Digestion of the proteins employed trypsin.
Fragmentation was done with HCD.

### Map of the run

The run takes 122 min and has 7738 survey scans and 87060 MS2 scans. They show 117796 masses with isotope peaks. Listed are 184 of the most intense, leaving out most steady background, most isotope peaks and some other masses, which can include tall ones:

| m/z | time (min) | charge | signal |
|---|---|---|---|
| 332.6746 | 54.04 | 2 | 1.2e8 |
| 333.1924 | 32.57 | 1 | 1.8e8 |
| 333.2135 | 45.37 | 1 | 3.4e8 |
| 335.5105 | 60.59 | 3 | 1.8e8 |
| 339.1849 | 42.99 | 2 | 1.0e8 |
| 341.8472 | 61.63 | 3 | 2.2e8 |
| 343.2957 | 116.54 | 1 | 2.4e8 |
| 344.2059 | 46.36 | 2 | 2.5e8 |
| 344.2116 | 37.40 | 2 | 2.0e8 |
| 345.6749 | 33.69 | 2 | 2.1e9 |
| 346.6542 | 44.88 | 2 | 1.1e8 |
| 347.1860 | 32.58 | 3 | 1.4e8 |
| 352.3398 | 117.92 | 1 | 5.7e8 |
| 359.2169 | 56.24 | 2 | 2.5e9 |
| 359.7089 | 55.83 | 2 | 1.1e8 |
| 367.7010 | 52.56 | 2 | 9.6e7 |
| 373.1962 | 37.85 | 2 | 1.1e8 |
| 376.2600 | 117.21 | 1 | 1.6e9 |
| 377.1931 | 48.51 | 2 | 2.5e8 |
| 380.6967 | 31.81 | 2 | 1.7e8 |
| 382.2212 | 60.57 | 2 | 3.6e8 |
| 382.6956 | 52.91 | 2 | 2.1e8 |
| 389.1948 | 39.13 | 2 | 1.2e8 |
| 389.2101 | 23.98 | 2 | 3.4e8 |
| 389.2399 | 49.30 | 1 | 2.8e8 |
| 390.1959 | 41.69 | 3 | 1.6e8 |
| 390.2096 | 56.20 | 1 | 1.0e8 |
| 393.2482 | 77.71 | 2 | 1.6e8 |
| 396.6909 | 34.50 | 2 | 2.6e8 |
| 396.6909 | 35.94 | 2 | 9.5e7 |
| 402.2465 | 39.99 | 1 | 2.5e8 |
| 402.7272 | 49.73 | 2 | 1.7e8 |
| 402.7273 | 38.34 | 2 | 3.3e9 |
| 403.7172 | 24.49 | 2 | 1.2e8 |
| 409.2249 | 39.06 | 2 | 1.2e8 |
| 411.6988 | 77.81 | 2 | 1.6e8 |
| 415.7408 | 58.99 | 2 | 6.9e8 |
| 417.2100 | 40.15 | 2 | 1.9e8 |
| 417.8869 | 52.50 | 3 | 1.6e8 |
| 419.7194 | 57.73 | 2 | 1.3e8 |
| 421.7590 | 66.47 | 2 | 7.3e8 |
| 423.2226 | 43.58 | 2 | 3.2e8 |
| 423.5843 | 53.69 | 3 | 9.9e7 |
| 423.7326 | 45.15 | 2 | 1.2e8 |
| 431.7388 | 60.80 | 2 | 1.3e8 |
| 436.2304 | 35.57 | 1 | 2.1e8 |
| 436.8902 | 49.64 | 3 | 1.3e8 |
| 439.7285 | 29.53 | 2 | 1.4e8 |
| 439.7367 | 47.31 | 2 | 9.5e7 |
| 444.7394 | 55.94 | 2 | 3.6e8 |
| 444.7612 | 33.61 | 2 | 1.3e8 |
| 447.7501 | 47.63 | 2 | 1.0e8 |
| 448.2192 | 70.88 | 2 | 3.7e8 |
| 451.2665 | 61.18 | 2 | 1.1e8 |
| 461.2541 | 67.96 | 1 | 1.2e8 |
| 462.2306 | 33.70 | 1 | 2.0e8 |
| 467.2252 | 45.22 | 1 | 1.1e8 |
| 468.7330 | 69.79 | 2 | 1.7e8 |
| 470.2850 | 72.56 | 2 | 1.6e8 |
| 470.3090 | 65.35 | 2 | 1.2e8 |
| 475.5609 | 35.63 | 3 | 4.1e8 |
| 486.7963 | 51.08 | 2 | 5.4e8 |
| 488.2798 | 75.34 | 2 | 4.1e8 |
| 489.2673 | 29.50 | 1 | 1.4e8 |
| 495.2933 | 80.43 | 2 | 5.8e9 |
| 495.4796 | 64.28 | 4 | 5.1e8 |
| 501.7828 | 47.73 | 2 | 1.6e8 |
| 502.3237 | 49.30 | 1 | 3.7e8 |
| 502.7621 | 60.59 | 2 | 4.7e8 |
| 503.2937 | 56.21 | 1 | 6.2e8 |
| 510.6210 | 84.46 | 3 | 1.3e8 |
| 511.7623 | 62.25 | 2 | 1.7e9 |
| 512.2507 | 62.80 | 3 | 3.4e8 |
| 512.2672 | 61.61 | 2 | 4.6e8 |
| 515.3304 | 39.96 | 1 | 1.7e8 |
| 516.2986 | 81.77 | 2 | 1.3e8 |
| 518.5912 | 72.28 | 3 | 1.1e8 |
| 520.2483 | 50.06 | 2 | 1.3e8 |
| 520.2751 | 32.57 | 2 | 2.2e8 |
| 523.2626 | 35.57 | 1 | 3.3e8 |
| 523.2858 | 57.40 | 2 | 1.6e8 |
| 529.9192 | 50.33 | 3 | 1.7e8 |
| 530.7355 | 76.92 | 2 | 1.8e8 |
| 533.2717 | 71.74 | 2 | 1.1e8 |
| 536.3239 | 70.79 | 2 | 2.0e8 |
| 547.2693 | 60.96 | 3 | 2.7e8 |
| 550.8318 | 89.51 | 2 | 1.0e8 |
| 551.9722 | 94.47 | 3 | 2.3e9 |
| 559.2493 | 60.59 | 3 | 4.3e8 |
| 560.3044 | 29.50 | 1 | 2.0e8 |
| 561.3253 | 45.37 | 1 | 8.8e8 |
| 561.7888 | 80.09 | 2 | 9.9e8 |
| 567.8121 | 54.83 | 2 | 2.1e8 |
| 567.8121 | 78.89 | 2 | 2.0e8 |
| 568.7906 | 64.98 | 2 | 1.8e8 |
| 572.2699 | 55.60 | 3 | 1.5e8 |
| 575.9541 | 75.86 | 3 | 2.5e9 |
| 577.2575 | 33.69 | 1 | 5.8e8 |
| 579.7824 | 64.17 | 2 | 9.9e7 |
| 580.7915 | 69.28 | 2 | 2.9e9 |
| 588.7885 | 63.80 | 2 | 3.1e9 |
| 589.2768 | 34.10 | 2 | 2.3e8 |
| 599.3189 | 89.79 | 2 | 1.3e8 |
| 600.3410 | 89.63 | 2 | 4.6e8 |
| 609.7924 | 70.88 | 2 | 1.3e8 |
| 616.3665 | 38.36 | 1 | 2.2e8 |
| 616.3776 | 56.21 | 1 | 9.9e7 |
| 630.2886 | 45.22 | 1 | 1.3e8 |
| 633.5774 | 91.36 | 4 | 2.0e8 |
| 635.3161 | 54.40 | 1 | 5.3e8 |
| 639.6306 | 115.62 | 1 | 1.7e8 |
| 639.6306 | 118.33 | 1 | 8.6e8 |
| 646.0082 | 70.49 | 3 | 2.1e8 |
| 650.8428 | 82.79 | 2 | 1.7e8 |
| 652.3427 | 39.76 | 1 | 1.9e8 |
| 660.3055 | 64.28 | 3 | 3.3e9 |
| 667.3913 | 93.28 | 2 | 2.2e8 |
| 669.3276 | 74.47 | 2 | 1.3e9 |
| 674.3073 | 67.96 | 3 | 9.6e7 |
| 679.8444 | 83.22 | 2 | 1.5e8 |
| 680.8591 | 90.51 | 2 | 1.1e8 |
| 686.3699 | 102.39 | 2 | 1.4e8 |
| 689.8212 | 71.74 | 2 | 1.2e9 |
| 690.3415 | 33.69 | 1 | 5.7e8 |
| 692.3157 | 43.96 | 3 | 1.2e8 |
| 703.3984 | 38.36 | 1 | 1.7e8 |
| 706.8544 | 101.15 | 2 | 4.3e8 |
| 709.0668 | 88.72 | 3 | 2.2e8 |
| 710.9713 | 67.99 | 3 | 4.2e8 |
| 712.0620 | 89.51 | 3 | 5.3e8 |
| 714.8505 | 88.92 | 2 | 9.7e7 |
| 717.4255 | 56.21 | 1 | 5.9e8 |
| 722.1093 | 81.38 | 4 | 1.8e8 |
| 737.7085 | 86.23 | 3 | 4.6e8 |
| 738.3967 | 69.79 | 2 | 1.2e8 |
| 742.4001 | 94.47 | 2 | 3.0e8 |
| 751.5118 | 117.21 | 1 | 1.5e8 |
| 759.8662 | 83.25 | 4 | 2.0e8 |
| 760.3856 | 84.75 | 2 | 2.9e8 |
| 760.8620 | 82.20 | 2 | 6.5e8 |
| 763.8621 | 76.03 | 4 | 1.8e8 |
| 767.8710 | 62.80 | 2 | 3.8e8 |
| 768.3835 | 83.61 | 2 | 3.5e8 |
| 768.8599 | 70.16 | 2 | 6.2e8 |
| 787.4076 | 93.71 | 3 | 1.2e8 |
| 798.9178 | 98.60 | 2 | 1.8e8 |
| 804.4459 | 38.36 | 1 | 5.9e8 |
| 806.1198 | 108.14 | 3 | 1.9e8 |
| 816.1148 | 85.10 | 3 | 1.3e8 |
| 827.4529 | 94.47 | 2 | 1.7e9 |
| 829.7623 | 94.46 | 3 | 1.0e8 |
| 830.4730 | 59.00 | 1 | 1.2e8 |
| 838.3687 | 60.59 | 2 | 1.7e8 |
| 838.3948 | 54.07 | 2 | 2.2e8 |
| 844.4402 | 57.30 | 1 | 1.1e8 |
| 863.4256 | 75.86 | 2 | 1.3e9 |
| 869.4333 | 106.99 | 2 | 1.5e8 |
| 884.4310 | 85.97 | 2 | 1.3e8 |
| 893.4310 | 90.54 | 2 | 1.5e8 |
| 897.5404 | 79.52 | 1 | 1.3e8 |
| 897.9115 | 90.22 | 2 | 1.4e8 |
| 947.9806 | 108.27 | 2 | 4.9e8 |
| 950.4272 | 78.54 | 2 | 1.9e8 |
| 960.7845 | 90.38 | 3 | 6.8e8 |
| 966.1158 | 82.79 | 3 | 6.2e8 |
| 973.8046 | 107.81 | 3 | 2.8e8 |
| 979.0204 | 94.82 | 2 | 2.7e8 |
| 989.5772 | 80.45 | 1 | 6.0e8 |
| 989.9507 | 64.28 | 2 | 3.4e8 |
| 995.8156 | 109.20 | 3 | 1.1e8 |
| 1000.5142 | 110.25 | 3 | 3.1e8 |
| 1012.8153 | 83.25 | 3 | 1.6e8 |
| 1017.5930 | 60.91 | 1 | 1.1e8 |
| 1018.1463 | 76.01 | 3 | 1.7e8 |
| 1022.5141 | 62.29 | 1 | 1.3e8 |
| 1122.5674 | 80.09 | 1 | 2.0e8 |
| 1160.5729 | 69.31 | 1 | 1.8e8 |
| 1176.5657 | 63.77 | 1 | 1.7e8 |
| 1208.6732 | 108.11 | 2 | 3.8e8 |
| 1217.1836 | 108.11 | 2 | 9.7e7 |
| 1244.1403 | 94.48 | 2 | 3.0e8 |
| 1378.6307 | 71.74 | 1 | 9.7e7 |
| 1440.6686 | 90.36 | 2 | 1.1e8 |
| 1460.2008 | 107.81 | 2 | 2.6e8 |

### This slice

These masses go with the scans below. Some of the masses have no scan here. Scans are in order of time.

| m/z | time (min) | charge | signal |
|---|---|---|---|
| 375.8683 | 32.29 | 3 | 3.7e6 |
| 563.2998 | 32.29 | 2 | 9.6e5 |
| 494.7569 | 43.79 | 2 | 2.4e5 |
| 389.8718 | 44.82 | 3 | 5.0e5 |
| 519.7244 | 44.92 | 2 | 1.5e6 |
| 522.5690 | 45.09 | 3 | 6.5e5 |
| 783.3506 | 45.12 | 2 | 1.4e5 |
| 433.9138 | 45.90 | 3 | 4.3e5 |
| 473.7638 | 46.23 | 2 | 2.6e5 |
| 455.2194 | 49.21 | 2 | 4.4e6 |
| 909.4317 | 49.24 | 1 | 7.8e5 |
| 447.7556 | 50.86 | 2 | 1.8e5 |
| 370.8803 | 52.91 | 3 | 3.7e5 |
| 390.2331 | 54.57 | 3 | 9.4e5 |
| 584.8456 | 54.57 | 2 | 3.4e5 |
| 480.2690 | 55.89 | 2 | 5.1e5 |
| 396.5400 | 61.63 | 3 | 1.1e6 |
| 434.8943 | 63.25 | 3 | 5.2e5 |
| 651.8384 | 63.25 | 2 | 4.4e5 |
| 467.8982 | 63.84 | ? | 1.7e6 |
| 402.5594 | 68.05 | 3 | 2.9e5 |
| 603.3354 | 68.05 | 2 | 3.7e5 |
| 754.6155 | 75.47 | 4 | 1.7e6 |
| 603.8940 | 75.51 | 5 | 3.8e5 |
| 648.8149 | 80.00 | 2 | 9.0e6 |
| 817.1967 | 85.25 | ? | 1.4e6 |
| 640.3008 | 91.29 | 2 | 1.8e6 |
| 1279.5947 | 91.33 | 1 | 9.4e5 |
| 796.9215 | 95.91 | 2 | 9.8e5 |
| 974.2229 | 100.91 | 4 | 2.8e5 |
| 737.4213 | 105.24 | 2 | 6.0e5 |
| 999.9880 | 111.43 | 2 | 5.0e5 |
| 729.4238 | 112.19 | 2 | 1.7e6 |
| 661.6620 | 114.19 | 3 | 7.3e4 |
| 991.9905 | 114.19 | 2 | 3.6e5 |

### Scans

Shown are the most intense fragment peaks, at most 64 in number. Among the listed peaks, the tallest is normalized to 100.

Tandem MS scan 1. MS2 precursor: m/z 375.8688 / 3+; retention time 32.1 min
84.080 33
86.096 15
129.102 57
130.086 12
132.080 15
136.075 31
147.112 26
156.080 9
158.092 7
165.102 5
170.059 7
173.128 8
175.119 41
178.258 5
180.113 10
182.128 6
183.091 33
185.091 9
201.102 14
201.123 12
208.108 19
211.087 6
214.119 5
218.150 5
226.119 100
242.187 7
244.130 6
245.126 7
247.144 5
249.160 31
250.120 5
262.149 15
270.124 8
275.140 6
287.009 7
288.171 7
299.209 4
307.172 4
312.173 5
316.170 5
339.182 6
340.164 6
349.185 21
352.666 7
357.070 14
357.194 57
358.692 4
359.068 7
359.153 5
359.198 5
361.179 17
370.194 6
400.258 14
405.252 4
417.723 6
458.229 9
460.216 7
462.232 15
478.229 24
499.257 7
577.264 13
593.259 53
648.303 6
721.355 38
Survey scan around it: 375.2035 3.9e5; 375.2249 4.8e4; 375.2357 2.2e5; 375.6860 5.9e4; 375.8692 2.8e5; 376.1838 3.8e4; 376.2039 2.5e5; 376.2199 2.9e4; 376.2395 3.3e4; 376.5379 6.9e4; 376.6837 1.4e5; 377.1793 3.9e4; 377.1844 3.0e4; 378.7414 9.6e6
Identified fragments:
- immonium K-NH3, 84.080
- immonium L/I, 86.096
- immonium Y, 136.075
- y1-NH3, 158.092
- y1, 175.119
- y2-NH3, 245.126
- y2, 262.149
- b2-NH3, 275.140
- y3, 349.185
- y6-NH3 2+, 352.666
- y6 2+, 361.179
- p-NH3 3+, 370.194
- b3, 405.252
- y7 2+, 417.723
- y4-H2O, 460.216
- y4, 478.229
- y8 2+, 499.257
- y5, 593.259
- y6, 721.355
Best candidate: KYIKDESSR
Certainty: 99%
Competing matches: none close

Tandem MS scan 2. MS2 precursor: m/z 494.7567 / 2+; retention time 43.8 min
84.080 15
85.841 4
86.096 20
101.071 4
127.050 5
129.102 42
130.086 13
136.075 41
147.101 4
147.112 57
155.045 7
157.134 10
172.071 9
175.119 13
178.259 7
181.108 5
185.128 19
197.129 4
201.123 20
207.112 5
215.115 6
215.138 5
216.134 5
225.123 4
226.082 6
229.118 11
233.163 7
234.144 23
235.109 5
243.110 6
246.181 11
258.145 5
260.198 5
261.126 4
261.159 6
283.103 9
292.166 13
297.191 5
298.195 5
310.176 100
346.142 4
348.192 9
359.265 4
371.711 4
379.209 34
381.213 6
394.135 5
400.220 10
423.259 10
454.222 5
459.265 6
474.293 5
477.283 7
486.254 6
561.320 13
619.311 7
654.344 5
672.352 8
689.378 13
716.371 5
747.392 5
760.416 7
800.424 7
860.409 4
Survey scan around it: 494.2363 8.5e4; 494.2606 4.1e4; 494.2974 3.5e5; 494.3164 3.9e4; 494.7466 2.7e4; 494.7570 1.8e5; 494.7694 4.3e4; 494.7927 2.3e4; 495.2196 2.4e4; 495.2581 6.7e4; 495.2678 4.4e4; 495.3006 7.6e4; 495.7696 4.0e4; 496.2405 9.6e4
Identified fragments:
- immonium K-NH3, 84.080
- immonium L/I, 86.096
- immonium Q, 101.071
- y1-H2O, 129.102
- y1-NH3, 130.086
- y1, 147.112
- b2-NH3, 155.045
- b2, 172.071
- y2, 246.181
- b3-NH3, 283.103
- y3, 359.265
- y7-H2O 2+, 400.220
- y4, 474.293
- y5, 561.320
- y6-NH3, 672.352
- y6, 689.378
Best candidate: GNQQSDIVK
Certainty: 99%
Competing matches: none close

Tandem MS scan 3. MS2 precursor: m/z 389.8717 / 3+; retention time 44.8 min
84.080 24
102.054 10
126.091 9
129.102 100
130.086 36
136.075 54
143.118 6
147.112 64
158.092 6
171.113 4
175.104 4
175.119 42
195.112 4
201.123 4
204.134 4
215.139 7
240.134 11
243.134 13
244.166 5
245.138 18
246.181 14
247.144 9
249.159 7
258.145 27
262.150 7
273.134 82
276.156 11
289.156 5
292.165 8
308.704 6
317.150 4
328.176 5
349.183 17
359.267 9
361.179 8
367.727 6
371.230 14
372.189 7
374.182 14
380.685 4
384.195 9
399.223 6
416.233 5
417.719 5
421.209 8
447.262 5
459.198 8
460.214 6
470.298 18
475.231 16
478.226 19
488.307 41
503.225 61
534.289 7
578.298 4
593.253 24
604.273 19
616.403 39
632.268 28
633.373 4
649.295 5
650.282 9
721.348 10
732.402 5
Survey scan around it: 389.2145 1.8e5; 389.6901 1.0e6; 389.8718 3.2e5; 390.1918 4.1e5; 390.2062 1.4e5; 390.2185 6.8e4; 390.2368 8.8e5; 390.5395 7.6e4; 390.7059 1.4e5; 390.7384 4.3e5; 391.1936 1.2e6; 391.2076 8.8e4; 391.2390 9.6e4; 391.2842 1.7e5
Identified fragments:
- immonium K-NH3, 84.080
- immonium E, 102.054
- immonium K(ac)-NH3, 126.091
- immonium Y, 136.075
- a1, 143.118
- y1-NH3, 158.092
- y1, 175.119
- y2, 262.150
- b2-NH3, 317.150
- y3, 349.183
- y6 2+, 361.179
- p-NH3 3+, 384.195
- y7 2+, 417.719
- b3, 447.262
- y4-H2O, 460.214
- y4, 478.226
- y5, 593.253
- y6, 721.348
Best candidate: K[+42.0106]YIKDESSR
Certainty: 15%
Competing matches: [+42.0106]-KYIKDESSR, probability 10%
Same sequence; the site is what is uncertain.

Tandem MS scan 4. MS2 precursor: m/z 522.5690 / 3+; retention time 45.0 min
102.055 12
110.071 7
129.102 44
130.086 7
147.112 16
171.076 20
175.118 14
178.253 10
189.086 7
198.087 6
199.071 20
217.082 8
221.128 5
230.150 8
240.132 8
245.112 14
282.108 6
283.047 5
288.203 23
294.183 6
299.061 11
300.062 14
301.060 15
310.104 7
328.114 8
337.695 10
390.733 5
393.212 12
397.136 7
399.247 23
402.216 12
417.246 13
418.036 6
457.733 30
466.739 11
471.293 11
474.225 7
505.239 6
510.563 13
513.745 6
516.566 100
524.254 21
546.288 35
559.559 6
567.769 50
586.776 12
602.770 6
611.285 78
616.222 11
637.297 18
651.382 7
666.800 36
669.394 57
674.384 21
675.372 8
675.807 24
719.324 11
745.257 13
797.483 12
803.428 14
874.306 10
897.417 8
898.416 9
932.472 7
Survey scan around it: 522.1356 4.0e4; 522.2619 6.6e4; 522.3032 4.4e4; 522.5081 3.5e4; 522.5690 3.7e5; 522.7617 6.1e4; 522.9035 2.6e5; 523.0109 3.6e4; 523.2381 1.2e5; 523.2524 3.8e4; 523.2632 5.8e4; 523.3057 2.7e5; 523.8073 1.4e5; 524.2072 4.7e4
Identified fragments:
- immonium E, 102.055
- y1, 175.118
- internal SE-CO, 189.086
- b2-H2O, 198.087
- b2-NH3, 199.071
- internal SE, 217.082
- y2, 288.203
- b3-NH3, 328.114
- y5 2+, 337.695
- y6-H2O 2+, 393.212
- y6 2+, 402.216
- y3, 417.246
- y7-H2O 2+, 457.733
- y7 2+, 466.739
- p-H2O 3+, 516.566
- y8 2+, 524.254
- y4, 546.288
- y9 2+, 567.769
- y10-NH3 2+, 602.770
- y10 2+, 611.285
- b6-H2O, 616.222
- y11-H2O 2+, 666.800
- y5, 674.384
- y11 2+, 675.807
- y12 2+, 719.324
- b7-H2O, 745.257
- y6, 803.428
- b8-H2O, 874.306
- y7, 932.472
Best candidate: QSESSDEEKEELR
Certainty: 99%
Competing matches: none close

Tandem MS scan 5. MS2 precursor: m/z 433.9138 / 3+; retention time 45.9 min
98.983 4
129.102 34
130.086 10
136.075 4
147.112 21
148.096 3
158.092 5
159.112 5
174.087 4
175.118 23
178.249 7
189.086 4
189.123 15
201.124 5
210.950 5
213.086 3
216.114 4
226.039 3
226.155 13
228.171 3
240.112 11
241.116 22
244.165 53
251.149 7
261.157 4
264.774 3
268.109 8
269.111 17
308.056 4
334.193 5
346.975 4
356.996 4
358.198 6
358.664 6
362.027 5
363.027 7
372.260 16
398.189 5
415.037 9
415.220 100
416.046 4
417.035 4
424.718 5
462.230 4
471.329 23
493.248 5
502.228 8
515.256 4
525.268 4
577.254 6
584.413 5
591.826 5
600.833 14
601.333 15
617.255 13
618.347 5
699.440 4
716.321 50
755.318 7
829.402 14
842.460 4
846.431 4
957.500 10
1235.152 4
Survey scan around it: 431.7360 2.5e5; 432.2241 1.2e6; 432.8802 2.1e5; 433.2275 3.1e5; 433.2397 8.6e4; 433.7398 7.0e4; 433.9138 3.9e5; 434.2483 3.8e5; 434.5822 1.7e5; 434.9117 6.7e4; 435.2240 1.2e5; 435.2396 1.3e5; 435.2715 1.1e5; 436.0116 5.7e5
Identified fragments:
- y1-H2O, 129.102
- y1-NH3, 130.086
- y1, 147.112
- y2-H2O, 226.155
- y2, 244.165
- b6 2+, 358.664
- y3, 372.260
- y4, 471.329
- internal DRET, 502.228
- y5, 584.413
- y10-H2O 2+, 591.826
- y10 2+, 600.833
- y10 2+ isotope, 601.333
- y6, 699.440
- b6, 716.321
- b7, 829.402
Best candidate: VDRETDIVKPK
Certainty: 99%
Competing matches: none close

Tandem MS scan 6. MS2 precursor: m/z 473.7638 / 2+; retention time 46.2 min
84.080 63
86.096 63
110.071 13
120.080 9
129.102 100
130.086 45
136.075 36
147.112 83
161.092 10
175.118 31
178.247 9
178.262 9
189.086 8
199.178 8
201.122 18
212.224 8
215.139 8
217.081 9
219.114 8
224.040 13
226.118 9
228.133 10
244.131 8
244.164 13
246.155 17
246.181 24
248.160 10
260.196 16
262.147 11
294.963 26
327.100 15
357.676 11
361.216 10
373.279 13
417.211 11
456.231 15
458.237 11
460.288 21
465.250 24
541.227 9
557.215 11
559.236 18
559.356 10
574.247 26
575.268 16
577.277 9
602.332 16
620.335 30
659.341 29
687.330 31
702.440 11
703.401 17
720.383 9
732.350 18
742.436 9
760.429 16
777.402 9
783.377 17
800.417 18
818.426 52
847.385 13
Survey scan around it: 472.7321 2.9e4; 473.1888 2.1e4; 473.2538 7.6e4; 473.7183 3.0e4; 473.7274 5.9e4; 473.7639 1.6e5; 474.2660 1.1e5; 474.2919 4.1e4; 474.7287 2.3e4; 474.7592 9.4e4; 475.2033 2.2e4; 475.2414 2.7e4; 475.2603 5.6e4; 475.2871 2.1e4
Identified fragments:
- immonium K-NH3, 84.080
- immonium L/I, 86.096
- y1-H2O, 129.102
- y1-NH3, 130.086
- y1, 147.112
- b2-H2O, 226.118
- b2, 244.131
- y2, 260.196
- y3, 373.279
- p-NH3 2+, 465.250
- b5-NH3, 557.215
- b5, 574.247
- a6, 659.341
- b6, 687.330
- y6, 703.401
- b7-NH3, 783.377
- b7, 800.417
- y7, 818.426
Best candidate: KDQSDLIK
Certainty: 98%
Competing matches: none close

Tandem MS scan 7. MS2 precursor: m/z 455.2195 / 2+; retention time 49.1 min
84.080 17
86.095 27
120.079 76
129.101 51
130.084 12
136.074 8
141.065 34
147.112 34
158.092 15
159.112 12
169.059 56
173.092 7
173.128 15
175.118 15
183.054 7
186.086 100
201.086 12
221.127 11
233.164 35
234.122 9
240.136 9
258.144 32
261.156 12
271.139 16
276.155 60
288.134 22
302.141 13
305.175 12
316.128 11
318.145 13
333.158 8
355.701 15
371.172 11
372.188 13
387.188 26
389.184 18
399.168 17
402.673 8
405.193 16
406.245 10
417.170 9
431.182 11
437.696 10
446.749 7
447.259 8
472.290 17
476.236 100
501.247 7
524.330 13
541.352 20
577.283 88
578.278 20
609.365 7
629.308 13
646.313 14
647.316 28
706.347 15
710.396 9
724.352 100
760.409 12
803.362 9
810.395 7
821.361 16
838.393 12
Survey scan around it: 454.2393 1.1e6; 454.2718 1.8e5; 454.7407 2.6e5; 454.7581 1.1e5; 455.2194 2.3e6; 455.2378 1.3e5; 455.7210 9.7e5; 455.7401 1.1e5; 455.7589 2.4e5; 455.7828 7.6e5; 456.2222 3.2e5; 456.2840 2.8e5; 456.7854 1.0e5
Identified fragments:
- immonium K-NH3, 84.080
- immonium F, 120.079
- y1-H2O, 129.101
- y1-NH3, 130.084
- y1, 147.112
- a2, 158.092
- b2-NH3, 169.059
- internal TA, 173.092
- b2, 186.086
- internal AE, 201.086
- y2-H2O, 258.144
- y2, 276.155
- b3-NH3, 316.128
- b3, 333.158
- y3-H2O, 387.188
- y3, 405.193
- b4-NH3, 417.170
- y4, 476.236
- y5, 577.283
- y6-H2O, 706.347
- y6, 724.352
- y7-NH3, 821.361
- y7, 838.393
Best candidate: ANFTAEEK
Certainty: 99%
Competing matches: none close

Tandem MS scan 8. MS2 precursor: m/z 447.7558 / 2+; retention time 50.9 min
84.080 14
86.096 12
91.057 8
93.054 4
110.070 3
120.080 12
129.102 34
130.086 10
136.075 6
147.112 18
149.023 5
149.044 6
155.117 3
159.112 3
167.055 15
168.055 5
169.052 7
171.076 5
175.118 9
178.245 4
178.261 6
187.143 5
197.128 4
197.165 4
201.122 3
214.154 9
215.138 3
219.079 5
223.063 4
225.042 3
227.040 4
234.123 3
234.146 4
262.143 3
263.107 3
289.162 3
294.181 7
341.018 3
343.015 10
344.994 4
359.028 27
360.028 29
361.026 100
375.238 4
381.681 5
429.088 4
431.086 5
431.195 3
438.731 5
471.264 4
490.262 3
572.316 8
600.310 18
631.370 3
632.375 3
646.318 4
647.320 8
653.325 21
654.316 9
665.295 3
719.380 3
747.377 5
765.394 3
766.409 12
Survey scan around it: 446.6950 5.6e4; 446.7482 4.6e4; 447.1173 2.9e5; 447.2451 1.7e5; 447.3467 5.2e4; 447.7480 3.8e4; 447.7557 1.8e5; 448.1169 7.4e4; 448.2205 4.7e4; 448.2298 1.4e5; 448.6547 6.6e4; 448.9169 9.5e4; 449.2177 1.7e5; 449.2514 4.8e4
Identified fragments:
- immonium K-NH3, 84.080
- immonium L/I, 86.096
- immonium Y, 136.075
- y1, 175.118
- y3, 375.238
- y4, 490.262
- y5, 653.325
- y6, 766.409
Best candidate: KIYDVTR
Certainty: 90%
Competing matches: none close

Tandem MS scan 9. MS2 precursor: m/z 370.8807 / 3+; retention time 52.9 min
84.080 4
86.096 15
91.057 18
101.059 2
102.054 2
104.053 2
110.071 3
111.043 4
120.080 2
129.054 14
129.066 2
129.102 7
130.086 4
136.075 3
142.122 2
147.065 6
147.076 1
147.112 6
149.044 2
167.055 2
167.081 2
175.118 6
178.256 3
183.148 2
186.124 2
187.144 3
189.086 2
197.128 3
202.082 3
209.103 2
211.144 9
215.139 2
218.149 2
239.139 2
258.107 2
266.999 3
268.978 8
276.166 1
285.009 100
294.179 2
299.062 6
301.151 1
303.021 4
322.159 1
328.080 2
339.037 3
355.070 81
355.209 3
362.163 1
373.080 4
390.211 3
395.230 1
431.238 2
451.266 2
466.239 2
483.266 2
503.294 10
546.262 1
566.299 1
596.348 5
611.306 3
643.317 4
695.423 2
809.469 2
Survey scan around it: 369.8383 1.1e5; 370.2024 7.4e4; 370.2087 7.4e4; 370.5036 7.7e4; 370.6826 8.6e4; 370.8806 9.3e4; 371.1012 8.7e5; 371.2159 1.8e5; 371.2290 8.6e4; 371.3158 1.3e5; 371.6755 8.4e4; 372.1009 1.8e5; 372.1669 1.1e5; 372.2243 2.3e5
Identified fragments:
- immonium K-NH3, 84.080
- immonium L/I, 86.096
- immonium H, 110.071
- y1-H2O, 129.102
- y1-NH3, 130.086
- y1, 147.112
- a2, 187.144
- b2-H2O, 197.128
- b2, 215.139
- y2, 218.149
- y3, 355.209
- y4-NH3, 466.239
- y4, 483.266
- y5, 596.348
- y6, 695.423
- y7, 809.469
Best candidate: LTSNVLQHAK
Certainty: 90%
Competing matches: none close

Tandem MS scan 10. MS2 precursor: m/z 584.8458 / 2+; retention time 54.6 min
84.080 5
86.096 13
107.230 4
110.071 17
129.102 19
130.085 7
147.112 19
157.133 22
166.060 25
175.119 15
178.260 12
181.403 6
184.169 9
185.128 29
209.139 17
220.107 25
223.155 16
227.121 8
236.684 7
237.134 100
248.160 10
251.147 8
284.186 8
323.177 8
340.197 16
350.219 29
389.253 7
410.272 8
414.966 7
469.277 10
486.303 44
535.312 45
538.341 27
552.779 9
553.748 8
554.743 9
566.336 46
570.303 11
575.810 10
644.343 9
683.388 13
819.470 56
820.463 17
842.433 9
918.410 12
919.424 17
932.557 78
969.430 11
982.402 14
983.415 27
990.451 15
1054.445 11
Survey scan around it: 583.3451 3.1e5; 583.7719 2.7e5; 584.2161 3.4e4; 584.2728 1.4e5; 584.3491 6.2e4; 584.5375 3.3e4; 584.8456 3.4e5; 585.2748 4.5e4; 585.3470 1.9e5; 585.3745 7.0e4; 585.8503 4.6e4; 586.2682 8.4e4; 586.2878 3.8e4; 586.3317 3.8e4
Identified fragments:
- immonium K-NH3, 84.080
- immonium L/I, 86.096
- immonium H, 110.071
- y1-H2O, 129.102
- y1-NH3, 130.085
- y1, 147.112
- a2, 209.139
- b2, 237.134
- internal PNK, 340.197
- b3, 350.219
- y3, 389.253
- y4-NH3, 469.277
- y4, 486.303
- y9 2+, 535.312
- b5, 570.303
- b6, 683.388
- y7, 819.470
- y8, 932.557
Best candidate: VHIGYIPNKK
Certainty: 99%
Competing matches: none close

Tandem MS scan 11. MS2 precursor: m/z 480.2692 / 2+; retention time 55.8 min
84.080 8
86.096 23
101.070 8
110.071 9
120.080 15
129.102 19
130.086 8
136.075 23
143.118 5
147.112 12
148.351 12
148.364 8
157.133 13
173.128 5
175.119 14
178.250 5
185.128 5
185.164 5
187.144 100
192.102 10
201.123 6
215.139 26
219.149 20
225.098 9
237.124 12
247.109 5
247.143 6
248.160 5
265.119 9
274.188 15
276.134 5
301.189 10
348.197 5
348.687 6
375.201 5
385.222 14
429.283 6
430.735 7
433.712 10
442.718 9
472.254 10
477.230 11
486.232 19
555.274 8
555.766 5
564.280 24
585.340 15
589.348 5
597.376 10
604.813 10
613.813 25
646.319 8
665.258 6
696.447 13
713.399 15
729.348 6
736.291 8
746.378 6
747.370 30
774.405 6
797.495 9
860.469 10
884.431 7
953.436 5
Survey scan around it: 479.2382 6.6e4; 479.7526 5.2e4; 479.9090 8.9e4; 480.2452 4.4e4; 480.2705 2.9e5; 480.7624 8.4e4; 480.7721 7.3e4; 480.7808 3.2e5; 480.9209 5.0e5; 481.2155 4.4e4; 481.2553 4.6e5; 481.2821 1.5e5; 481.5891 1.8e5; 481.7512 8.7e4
Identified fragments:
- immonium K-NH3, 84.080
- immonium L/I, 86.096
- immonium Q, 101.070
- immonium H, 110.071
- immonium F, 120.080
- y1-H2O, 129.102
- y1-NH3, 130.086
- y1, 147.112
- a2, 219.149
- b2, 247.143
- y2, 248.160
- y6-H2O 2+, 348.197
- y6-NH3 2+, 348.687
- b3, 375.201
- y3, 385.222
- y7 2+, 430.735
- y4, 472.254
- y5, 585.340
- y6, 713.399
- y7, 860.469
Best candidate: VFQLSHTK
Certainty: 99%
Competing matches: none close

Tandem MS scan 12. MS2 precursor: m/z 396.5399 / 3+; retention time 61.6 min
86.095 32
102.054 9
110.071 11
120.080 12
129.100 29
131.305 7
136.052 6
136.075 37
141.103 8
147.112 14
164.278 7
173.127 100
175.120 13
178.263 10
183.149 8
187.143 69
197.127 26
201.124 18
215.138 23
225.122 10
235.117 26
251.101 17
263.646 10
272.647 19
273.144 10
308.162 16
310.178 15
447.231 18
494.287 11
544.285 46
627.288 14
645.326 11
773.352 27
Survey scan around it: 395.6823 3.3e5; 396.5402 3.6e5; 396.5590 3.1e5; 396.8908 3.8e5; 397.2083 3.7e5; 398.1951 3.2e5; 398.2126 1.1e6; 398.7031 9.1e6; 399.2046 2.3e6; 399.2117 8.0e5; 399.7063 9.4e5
Identified fragments:
- immonium L/I, 86.095
- immonium H, 110.071
- y1-H2O, 129.100
- immonium Y, 136.075
- y1, 147.112
- a2, 173.127
- internal LT-CO, 187.143
- internal LT-H2O, 197.127
- b2, 201.124
- internal LT, 215.138
- internal PH, 235.117
- y4 2+, 272.647
- y2, 310.178
- y3, 447.231
- y4, 544.285
- b6-NH3, 627.288
- y6, 773.352
Best candidate: SLTLNDPHYK
Certainty: 99%
Competing matches: none close

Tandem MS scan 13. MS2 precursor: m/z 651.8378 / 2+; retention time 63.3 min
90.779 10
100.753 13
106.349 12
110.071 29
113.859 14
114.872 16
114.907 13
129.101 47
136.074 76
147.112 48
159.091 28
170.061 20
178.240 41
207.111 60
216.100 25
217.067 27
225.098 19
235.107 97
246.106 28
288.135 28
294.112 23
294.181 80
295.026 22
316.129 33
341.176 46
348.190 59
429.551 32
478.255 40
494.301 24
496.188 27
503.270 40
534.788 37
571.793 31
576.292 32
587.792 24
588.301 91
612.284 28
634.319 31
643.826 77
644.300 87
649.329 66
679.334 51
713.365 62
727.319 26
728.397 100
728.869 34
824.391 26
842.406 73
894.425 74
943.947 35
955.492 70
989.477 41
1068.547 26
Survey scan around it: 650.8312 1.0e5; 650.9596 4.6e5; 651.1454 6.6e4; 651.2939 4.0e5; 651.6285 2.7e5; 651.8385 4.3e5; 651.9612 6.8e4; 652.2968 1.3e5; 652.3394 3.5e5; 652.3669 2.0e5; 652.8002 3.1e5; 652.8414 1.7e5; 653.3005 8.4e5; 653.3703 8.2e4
Identified fragments:
- immonium H, 110.071
- y1-H2O, 129.101
- immonium Y, 136.074
- y1, 147.112
- a2, 207.111
- b2, 235.107
- b3, 348.190
- y9 2+, 534.788
- y5, 576.292
- y6, 713.365
- y7-H2O, 824.391
- y7, 842.406
- y8, 955.492
- y9, 1068.547
Best candidate: AYIIEHSINDK
Certainty: 99%
Competing matches: none close

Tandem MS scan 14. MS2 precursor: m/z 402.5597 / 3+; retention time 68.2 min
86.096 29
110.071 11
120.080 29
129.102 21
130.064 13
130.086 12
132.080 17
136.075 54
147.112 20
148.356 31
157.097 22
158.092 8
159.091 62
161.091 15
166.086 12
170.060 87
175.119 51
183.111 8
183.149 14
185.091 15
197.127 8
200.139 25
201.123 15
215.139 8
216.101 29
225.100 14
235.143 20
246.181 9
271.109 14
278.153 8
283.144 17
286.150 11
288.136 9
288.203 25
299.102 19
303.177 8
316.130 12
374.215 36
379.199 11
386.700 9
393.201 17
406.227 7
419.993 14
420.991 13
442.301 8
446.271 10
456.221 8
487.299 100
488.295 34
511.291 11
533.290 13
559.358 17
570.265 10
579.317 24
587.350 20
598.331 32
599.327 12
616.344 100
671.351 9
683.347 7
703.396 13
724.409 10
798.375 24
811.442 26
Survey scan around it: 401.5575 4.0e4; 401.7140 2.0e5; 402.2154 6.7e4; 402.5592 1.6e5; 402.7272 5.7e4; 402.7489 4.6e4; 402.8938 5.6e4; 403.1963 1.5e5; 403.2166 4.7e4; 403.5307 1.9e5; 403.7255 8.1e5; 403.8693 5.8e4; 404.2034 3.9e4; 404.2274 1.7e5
Identified fragments:
- immonium L/I, 86.096
- immonium H, 110.071
- a2, 157.097
- y1-NH3, 158.092
- y1, 175.119
- b2, 185.091
- y2, 288.203
- y7 2+, 406.227
- y9 2+, 511.291
- y5, 587.350
- y6, 724.409
- y7, 811.442
Best candidate: PSPISHVAEIR
Certainty: 99%
Competing matches: none close

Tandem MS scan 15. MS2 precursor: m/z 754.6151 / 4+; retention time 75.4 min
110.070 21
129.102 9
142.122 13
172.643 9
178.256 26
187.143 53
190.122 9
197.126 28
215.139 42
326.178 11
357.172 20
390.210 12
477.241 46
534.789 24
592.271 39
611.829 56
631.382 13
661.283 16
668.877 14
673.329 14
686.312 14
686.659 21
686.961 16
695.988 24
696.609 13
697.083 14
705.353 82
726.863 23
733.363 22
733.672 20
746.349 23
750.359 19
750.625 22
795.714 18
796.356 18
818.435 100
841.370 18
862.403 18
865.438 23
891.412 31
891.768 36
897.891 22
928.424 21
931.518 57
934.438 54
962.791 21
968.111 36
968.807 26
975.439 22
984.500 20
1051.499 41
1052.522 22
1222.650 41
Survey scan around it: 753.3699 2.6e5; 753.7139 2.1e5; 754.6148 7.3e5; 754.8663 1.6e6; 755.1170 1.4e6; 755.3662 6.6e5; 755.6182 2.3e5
Identified fragments:
- immonium H, 110.070
- a2, 187.143
- b2-H2O, 197.126
- b2, 215.139
- y4, 390.210
- y5, 477.241
- y10 2+, 534.789
- y6, 592.271
- y12 2+, 611.829
- y7, 705.353
- p-NH3 4+, 750.359
- y22 3+, 795.714
- y8, 818.435
- y24 3+, 862.403
- y25 3+, 891.412
- y9, 931.518
- y26 3+, 934.438
- y27 3+, 968.111
- y12, 1222.650
Best candidate: LTESTVNHTNHSDDELPGHLLLDSGASR
Certainty: 90%
Competing matches: none close

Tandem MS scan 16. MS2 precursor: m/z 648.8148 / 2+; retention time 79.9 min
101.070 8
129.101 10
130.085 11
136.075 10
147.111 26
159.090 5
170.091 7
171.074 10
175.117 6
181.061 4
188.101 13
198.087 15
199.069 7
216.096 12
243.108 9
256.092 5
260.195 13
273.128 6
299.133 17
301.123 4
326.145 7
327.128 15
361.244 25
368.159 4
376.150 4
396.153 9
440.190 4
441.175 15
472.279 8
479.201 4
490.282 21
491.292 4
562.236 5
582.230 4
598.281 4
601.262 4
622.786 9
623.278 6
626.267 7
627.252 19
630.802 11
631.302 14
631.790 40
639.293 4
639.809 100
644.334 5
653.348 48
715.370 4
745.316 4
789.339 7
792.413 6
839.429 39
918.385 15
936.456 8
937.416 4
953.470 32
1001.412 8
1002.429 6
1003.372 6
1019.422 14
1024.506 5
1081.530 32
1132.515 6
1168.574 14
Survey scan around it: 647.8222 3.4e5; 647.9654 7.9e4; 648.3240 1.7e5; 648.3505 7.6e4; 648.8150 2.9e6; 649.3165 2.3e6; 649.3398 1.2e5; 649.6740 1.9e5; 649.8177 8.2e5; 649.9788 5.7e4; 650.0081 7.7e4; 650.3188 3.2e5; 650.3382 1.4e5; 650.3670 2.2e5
Identified fragments:
- a1, 101.070
- y1-H2O, 129.101
- y1-NH3, 130.085
- immonium Y, 136.075
- y1, 147.111
- immonium W, 159.090
- a2, 188.101
- b2-H2O, 198.087
- b2-NH3, 199.069
- b2, 216.096
- internal GAN, 243.108
- b3-NH3, 256.092
- y2, 260.195
- b4-H2O, 326.145
- b4-NH3, 327.128
- y3, 361.244
- b5-H2O, 440.190
- b5-NH3, 441.175
- y4-H2O, 472.279
- y4, 490.282
- b6-H2O, 626.267
- b6-NH3, 627.252
- p-H2O 2+, 639.809
- y5, 653.348
- b7-H2O, 789.339
- y6, 839.429
- b8-H2O, 918.385
- y7-NH3, 936.456
- y7, 953.470
- b9-H2O, 1019.422
- y8, 1024.506
- y9, 1081.530
- b10-H2O, 1132.515
- y10, 1168.574
Best candidate: QSGANWYETIK
Certainty: 99%
Competing matches: none close

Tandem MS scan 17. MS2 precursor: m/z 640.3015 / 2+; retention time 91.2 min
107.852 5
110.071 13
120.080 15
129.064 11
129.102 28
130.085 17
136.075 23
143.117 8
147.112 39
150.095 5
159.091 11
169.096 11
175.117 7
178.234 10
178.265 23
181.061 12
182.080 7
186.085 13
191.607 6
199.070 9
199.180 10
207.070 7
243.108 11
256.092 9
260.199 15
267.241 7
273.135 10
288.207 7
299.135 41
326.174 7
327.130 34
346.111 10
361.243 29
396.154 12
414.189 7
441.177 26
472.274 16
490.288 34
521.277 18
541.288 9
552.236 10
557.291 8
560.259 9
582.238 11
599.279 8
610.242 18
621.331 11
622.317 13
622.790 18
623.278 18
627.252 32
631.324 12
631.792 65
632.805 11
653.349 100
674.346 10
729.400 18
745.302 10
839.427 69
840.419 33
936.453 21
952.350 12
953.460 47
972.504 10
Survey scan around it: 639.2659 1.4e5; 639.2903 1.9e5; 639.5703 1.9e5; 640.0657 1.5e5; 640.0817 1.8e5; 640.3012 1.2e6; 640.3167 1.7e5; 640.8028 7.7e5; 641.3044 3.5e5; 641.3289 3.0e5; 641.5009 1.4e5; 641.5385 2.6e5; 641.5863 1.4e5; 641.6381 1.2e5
Relative to scan 16, the neutral mass is about 17.03 Da lighter. Recurring here: that scan's y1, y2, y3, y4, y5, y6 and y7. Moved by the same mass: scan 16's b2 to 199.070.
Identified fragments:
- internal GA, 129.064
- y1-H2O, 129.102
- y1-NH3, 130.085
- immonium Y, 136.075
- y1, 147.112
- immonium W, 159.091
- b2-H2O, 181.061
- b2, 199.070
- internal GAN, 243.108
- b3, 256.092
- y2, 260.199
- a4, 299.135
- b4, 327.130
- y3, 361.243
- b5, 441.177
- y4-H2O, 472.274
- y4, 490.288
- b6, 627.252
- p-NH3 2+, 631.792
- y5, 653.349
- y6, 839.427
- y7-NH3, 936.453
- y7, 953.460
Best candidate: [-17.0265]-QSGANWYETIK
Certainty: 99%
Competing matches: none close

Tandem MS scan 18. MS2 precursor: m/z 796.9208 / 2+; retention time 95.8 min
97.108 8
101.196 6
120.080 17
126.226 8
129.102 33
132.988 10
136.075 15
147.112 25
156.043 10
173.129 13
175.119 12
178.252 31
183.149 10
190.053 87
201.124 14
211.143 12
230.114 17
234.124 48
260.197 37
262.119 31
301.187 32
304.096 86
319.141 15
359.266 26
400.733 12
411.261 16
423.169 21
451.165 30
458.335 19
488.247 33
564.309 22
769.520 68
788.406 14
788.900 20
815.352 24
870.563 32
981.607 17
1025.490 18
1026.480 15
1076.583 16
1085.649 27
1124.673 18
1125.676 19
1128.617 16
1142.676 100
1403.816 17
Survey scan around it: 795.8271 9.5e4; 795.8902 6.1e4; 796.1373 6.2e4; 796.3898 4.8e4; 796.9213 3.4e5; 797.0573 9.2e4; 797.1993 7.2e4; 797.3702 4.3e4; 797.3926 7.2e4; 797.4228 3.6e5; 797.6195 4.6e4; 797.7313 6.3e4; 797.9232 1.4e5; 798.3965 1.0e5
Identified fragments:
- immonium F, 120.080
- y1-H2O, 129.102
- y1, 147.112
- b1, 190.053
- internal QT, 230.114
- internal NF-CO, 234.124
- y2, 260.197
- internal NF, 262.119
- b2, 304.096
- internal NFG, 319.141
- y3, 359.266
- internal PTIV, 411.261
- a3, 423.169
- b3, 451.165
- y4, 458.335
- y7, 769.520
- p-NH3 2+, 788.406
- y8, 870.563
- y9-NH3, 981.607
- y10, 1085.649
- y11-H2O, 1124.673
- y11-H2O isotope, 1125.676
- y11, 1142.676
Best candidate: [+42.0106]-M[+15.9949]NFGSQTPTIVVLK
Certainty: 99%
Competing matches: none close

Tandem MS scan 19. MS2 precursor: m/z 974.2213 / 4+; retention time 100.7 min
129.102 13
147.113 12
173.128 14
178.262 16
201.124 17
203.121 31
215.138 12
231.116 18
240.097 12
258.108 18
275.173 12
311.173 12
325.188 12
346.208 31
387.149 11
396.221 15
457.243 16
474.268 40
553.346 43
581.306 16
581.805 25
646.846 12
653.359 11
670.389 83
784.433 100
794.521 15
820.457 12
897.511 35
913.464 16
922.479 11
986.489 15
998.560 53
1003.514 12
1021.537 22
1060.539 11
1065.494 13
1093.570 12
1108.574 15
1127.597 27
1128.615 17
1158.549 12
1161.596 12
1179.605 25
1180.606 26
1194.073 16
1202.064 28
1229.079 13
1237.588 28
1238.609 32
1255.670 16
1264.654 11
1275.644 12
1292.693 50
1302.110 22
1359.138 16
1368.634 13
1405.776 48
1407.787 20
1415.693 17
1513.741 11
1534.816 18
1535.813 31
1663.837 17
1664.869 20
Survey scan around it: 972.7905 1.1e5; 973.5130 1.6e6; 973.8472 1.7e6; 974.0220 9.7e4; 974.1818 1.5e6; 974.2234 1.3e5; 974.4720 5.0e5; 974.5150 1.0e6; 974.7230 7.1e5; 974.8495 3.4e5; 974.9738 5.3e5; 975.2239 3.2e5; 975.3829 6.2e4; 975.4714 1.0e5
Identified fragments:
- a2, 203.121
- b2, 231.116
- y5, 553.346
- y7, 794.521
- b9, 1065.494
- y20 2+, 1158.549
- y21 2+, 1202.064
- y22-NH3 2+, 1229.079
- y22 2+, 1237.588
- y23 2+, 1302.110
Best candidate: MVYNEESIVLLEASNDDDAFLEDKDEDIKPIAPR
Certainty: 90%
Competing matches: none close

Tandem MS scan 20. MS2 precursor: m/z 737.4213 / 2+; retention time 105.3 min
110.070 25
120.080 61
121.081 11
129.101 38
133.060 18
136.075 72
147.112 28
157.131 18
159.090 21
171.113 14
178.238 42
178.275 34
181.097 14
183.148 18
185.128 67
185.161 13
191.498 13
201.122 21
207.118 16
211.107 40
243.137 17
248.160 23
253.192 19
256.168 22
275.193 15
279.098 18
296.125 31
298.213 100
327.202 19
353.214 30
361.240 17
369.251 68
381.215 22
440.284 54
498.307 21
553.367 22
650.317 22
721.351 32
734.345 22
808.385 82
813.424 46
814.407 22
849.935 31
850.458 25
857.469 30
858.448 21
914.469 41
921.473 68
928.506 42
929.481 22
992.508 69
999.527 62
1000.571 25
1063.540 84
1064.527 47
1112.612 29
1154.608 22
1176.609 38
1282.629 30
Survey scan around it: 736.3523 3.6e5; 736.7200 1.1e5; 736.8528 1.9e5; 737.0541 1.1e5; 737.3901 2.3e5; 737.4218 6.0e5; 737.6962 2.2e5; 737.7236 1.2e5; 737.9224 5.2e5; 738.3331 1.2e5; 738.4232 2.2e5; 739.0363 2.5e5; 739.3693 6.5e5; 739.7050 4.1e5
Identified fragments:
- y1-H2O, 129.101
- y1, 147.112
- a2, 157.131
- b2, 185.128
- y2-NH3, 201.122
- b3, 298.213
- internal AILA, 369.251
- b6, 553.367
- y6, 650.317
- y7, 721.351
- y8, 808.385
- y9-CH4SO, 857.469
- y9, 921.473
- y10-CH4SO, 928.506
- y10, 992.508
- y11, 1063.540
- y12, 1176.609
Best candidate: IAILAAISAM[+15.9949]VDAAK
Certainty: 99%
Competing matches: none close

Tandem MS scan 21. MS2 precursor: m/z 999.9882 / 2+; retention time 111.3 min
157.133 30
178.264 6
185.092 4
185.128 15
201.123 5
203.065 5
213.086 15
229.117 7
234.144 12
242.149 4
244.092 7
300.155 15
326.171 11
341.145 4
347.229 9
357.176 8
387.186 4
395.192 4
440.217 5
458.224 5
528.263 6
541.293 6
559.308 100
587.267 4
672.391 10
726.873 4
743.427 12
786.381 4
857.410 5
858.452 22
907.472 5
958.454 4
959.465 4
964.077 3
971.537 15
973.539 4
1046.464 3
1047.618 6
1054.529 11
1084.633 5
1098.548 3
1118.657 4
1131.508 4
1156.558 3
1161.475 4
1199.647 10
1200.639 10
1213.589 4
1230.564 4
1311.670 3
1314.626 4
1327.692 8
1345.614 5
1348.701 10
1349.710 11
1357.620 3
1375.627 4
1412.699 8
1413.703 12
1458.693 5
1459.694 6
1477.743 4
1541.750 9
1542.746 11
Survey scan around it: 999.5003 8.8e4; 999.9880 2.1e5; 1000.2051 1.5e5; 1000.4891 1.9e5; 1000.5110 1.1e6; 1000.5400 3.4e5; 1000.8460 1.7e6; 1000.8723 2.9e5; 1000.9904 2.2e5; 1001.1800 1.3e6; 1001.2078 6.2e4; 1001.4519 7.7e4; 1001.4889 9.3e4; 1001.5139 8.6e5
Identified fragments:
- b2, 185.092
- b4-H2O, 341.145
- b5-H2O, 440.217
- b5, 458.224
- b6, 587.267
- b12, 1213.589
- y12-CH4SO, 1348.701
- y12-CH4SO isotope, 1349.710
- y12, 1412.699
- y12 isotope, 1413.703
- y13-CH4SO, 1477.743
- y13, 1541.750
- y13 isotope, 1542.746
Best candidate: SPSSVEPVADMLM[+15.9949]GLFFR
Certainty: 30%
Competing matches: SPSSVEPVADM[+15.9949]LMGLFFR, probability 25%
Same sequence; the site is what is uncertain.
Likely co-fragmented peptide: AIDSSQTAGYHVDLTIQDLLDAIPDISK (3+), giving b2 185.128, y2 234.144, b3 300.155, y3 347.229, b4 387.186, y5 559.308, y6 672.391, y7 743.427, y8 858.452, y9 971.537, b11 1131.508, y11 1199.647, b14 1458.693

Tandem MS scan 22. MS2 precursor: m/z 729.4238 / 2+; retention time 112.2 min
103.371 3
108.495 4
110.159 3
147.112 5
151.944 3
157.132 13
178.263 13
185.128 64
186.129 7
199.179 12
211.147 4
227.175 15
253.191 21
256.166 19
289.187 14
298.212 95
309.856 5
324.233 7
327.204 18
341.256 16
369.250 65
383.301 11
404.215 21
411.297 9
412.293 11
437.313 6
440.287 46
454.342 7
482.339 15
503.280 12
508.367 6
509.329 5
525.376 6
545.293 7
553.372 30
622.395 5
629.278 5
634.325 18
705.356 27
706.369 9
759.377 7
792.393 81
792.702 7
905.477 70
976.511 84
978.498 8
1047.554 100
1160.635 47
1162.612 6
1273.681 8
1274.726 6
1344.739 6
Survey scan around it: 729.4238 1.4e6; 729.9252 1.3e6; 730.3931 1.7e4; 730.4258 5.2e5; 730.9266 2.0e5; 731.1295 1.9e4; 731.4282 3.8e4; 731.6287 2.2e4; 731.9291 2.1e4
Against scan 20, this peptide measures about 15.99 Da lighter. Recurring here: that scan's b2, b3, b6 and y1. Moved by the same mass: scan 20's y6 to 634.325, y7 to 705.356, y8 to 792.393, y9 to 905.477, y10 to 976.511.
Identified fragments:
- y1, 147.112
- a2, 157.132
- b2, 185.128
- internal IL-CO, 199.179
- internal IL, 227.175
- internal LAA, 256.166
- y3, 289.187
- b3, 298.212
- internal AILA, 369.250
- a4, 383.301
- y4, 404.215
- b4, 411.297
- a5, 454.342
- b5, 482.339
- y5, 503.280
- a6, 525.376
- b6, 553.372
- y6, 634.325
- y7, 705.356
- y8, 792.393
- y9, 905.477
- y10, 976.511
- y11, 1047.554
- y12, 1160.635
- y14, 1344.739
Best candidate: IAILAAISAMVDAAK
Certainty: 99%
Competing matches: none close

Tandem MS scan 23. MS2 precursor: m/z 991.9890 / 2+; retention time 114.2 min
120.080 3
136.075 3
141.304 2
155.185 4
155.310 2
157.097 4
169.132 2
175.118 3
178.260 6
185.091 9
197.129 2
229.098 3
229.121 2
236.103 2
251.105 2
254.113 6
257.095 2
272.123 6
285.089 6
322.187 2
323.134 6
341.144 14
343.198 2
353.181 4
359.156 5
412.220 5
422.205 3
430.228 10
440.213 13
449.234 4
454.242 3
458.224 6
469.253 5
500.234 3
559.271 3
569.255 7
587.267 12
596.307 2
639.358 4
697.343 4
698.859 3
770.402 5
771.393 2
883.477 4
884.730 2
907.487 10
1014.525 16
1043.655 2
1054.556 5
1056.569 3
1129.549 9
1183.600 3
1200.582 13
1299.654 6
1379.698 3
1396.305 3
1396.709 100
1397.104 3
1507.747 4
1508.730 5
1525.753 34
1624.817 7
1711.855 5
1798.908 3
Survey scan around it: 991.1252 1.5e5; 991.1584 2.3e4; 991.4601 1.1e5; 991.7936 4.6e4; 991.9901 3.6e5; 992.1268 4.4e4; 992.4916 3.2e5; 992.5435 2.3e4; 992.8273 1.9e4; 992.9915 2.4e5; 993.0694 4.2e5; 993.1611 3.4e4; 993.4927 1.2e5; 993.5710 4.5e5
Identified fragments:
- immonium F, 120.080
- a2, 157.097
- internal PV-CO, 169.132
- y1, 175.118
- b2, 185.091
- internal PV, 197.129
- b3-H2O, 254.113
- b3, 272.123
- y2, 322.187
- b4-H2O, 341.144
- b4, 359.156
- a5, 430.228
- b5-H2O, 440.213
- b5, 458.224
- y3, 469.253
- internal PSSVE, 500.234
- a6, 559.271
- b6-H2O, 569.255
- b6, 587.267
- y5, 639.358
- y12 2+, 698.859
- y6, 770.402
- y7, 883.477
- y8, 1014.525
- y9, 1129.549
- y10, 1200.582
- y11, 1299.654
- y12-NH3, 1379.698
- y12, 1396.709
- y13-H2O, 1507.747
- y13-NH3, 1508.730
- y13, 1525.753
- y14, 1624.817
- y15, 1711.855
Best candidate: SPSSVEPVADMLMGLFFR
Certainty: 99%
Competing matches: none close

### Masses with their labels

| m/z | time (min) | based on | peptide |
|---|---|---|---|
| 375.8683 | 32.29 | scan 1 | KYIKDESSR |
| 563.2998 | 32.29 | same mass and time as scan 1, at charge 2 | KYIKDESSR |
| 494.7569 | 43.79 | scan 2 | GNQQSDIVK |
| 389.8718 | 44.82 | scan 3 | K[+42.0106]YIKDESSR (only a guess) |
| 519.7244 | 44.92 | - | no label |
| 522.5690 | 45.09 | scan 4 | QSESSDEEKEELR |
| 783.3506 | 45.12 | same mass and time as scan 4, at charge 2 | QSESSDEEKEELR |
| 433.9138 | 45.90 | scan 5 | VDRETDIVKPK |
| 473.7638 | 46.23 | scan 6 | KDQSDLIK |
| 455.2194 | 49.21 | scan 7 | ANFTAEEK |
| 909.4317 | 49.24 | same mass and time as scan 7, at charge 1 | ANFTAEEK |
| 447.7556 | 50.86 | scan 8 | KIYDVTR |
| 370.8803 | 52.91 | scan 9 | LTSNVLQHAK |
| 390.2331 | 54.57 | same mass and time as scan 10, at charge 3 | VHIGYIPNKK |
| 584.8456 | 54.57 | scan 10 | VHIGYIPNKK |
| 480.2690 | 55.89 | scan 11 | VFQLSHTK |
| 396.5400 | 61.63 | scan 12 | SLTLNDPHYK |
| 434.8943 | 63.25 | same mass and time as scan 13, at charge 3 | AYIIEHSINDK |
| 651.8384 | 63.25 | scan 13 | AYIIEHSINDK |
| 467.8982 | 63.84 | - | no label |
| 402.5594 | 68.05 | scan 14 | PSPISHVAEIR |
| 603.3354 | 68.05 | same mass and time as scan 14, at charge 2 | PSPISHVAEIR |
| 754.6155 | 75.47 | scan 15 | LTESTVNHTNHSDDELPGHLLLDSGASR |
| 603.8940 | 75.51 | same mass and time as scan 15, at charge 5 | LTESTVNHTNHSDDELPGHLLLDSGASR |
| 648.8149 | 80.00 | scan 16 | QSGANWYETIK |
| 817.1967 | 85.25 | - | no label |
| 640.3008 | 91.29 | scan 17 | [-17.0265]-QSGANWYETIK |
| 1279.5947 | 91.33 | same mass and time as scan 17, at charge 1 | [-17.0265]-QSGANWYETIK |
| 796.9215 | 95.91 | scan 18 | [+42.0106]-M[+15.9949]NFGSQTPTIVVLK |
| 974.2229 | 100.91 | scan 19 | MVYNEESIVLLEASNDDDAFLEDKDEDIKPIAPR |
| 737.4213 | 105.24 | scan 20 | IAILAAISAM[+15.9949]VDAAK |
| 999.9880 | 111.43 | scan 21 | SPSSVEPVADMLM[+15.9949]GLFFR (only a guess) |
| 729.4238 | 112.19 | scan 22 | IAILAAISAMVDAAK |
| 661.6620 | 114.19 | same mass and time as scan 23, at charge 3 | SPSSVEPVADMLMGLFFR |
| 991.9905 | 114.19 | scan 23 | SPSSVEPVADMLMGLFFR |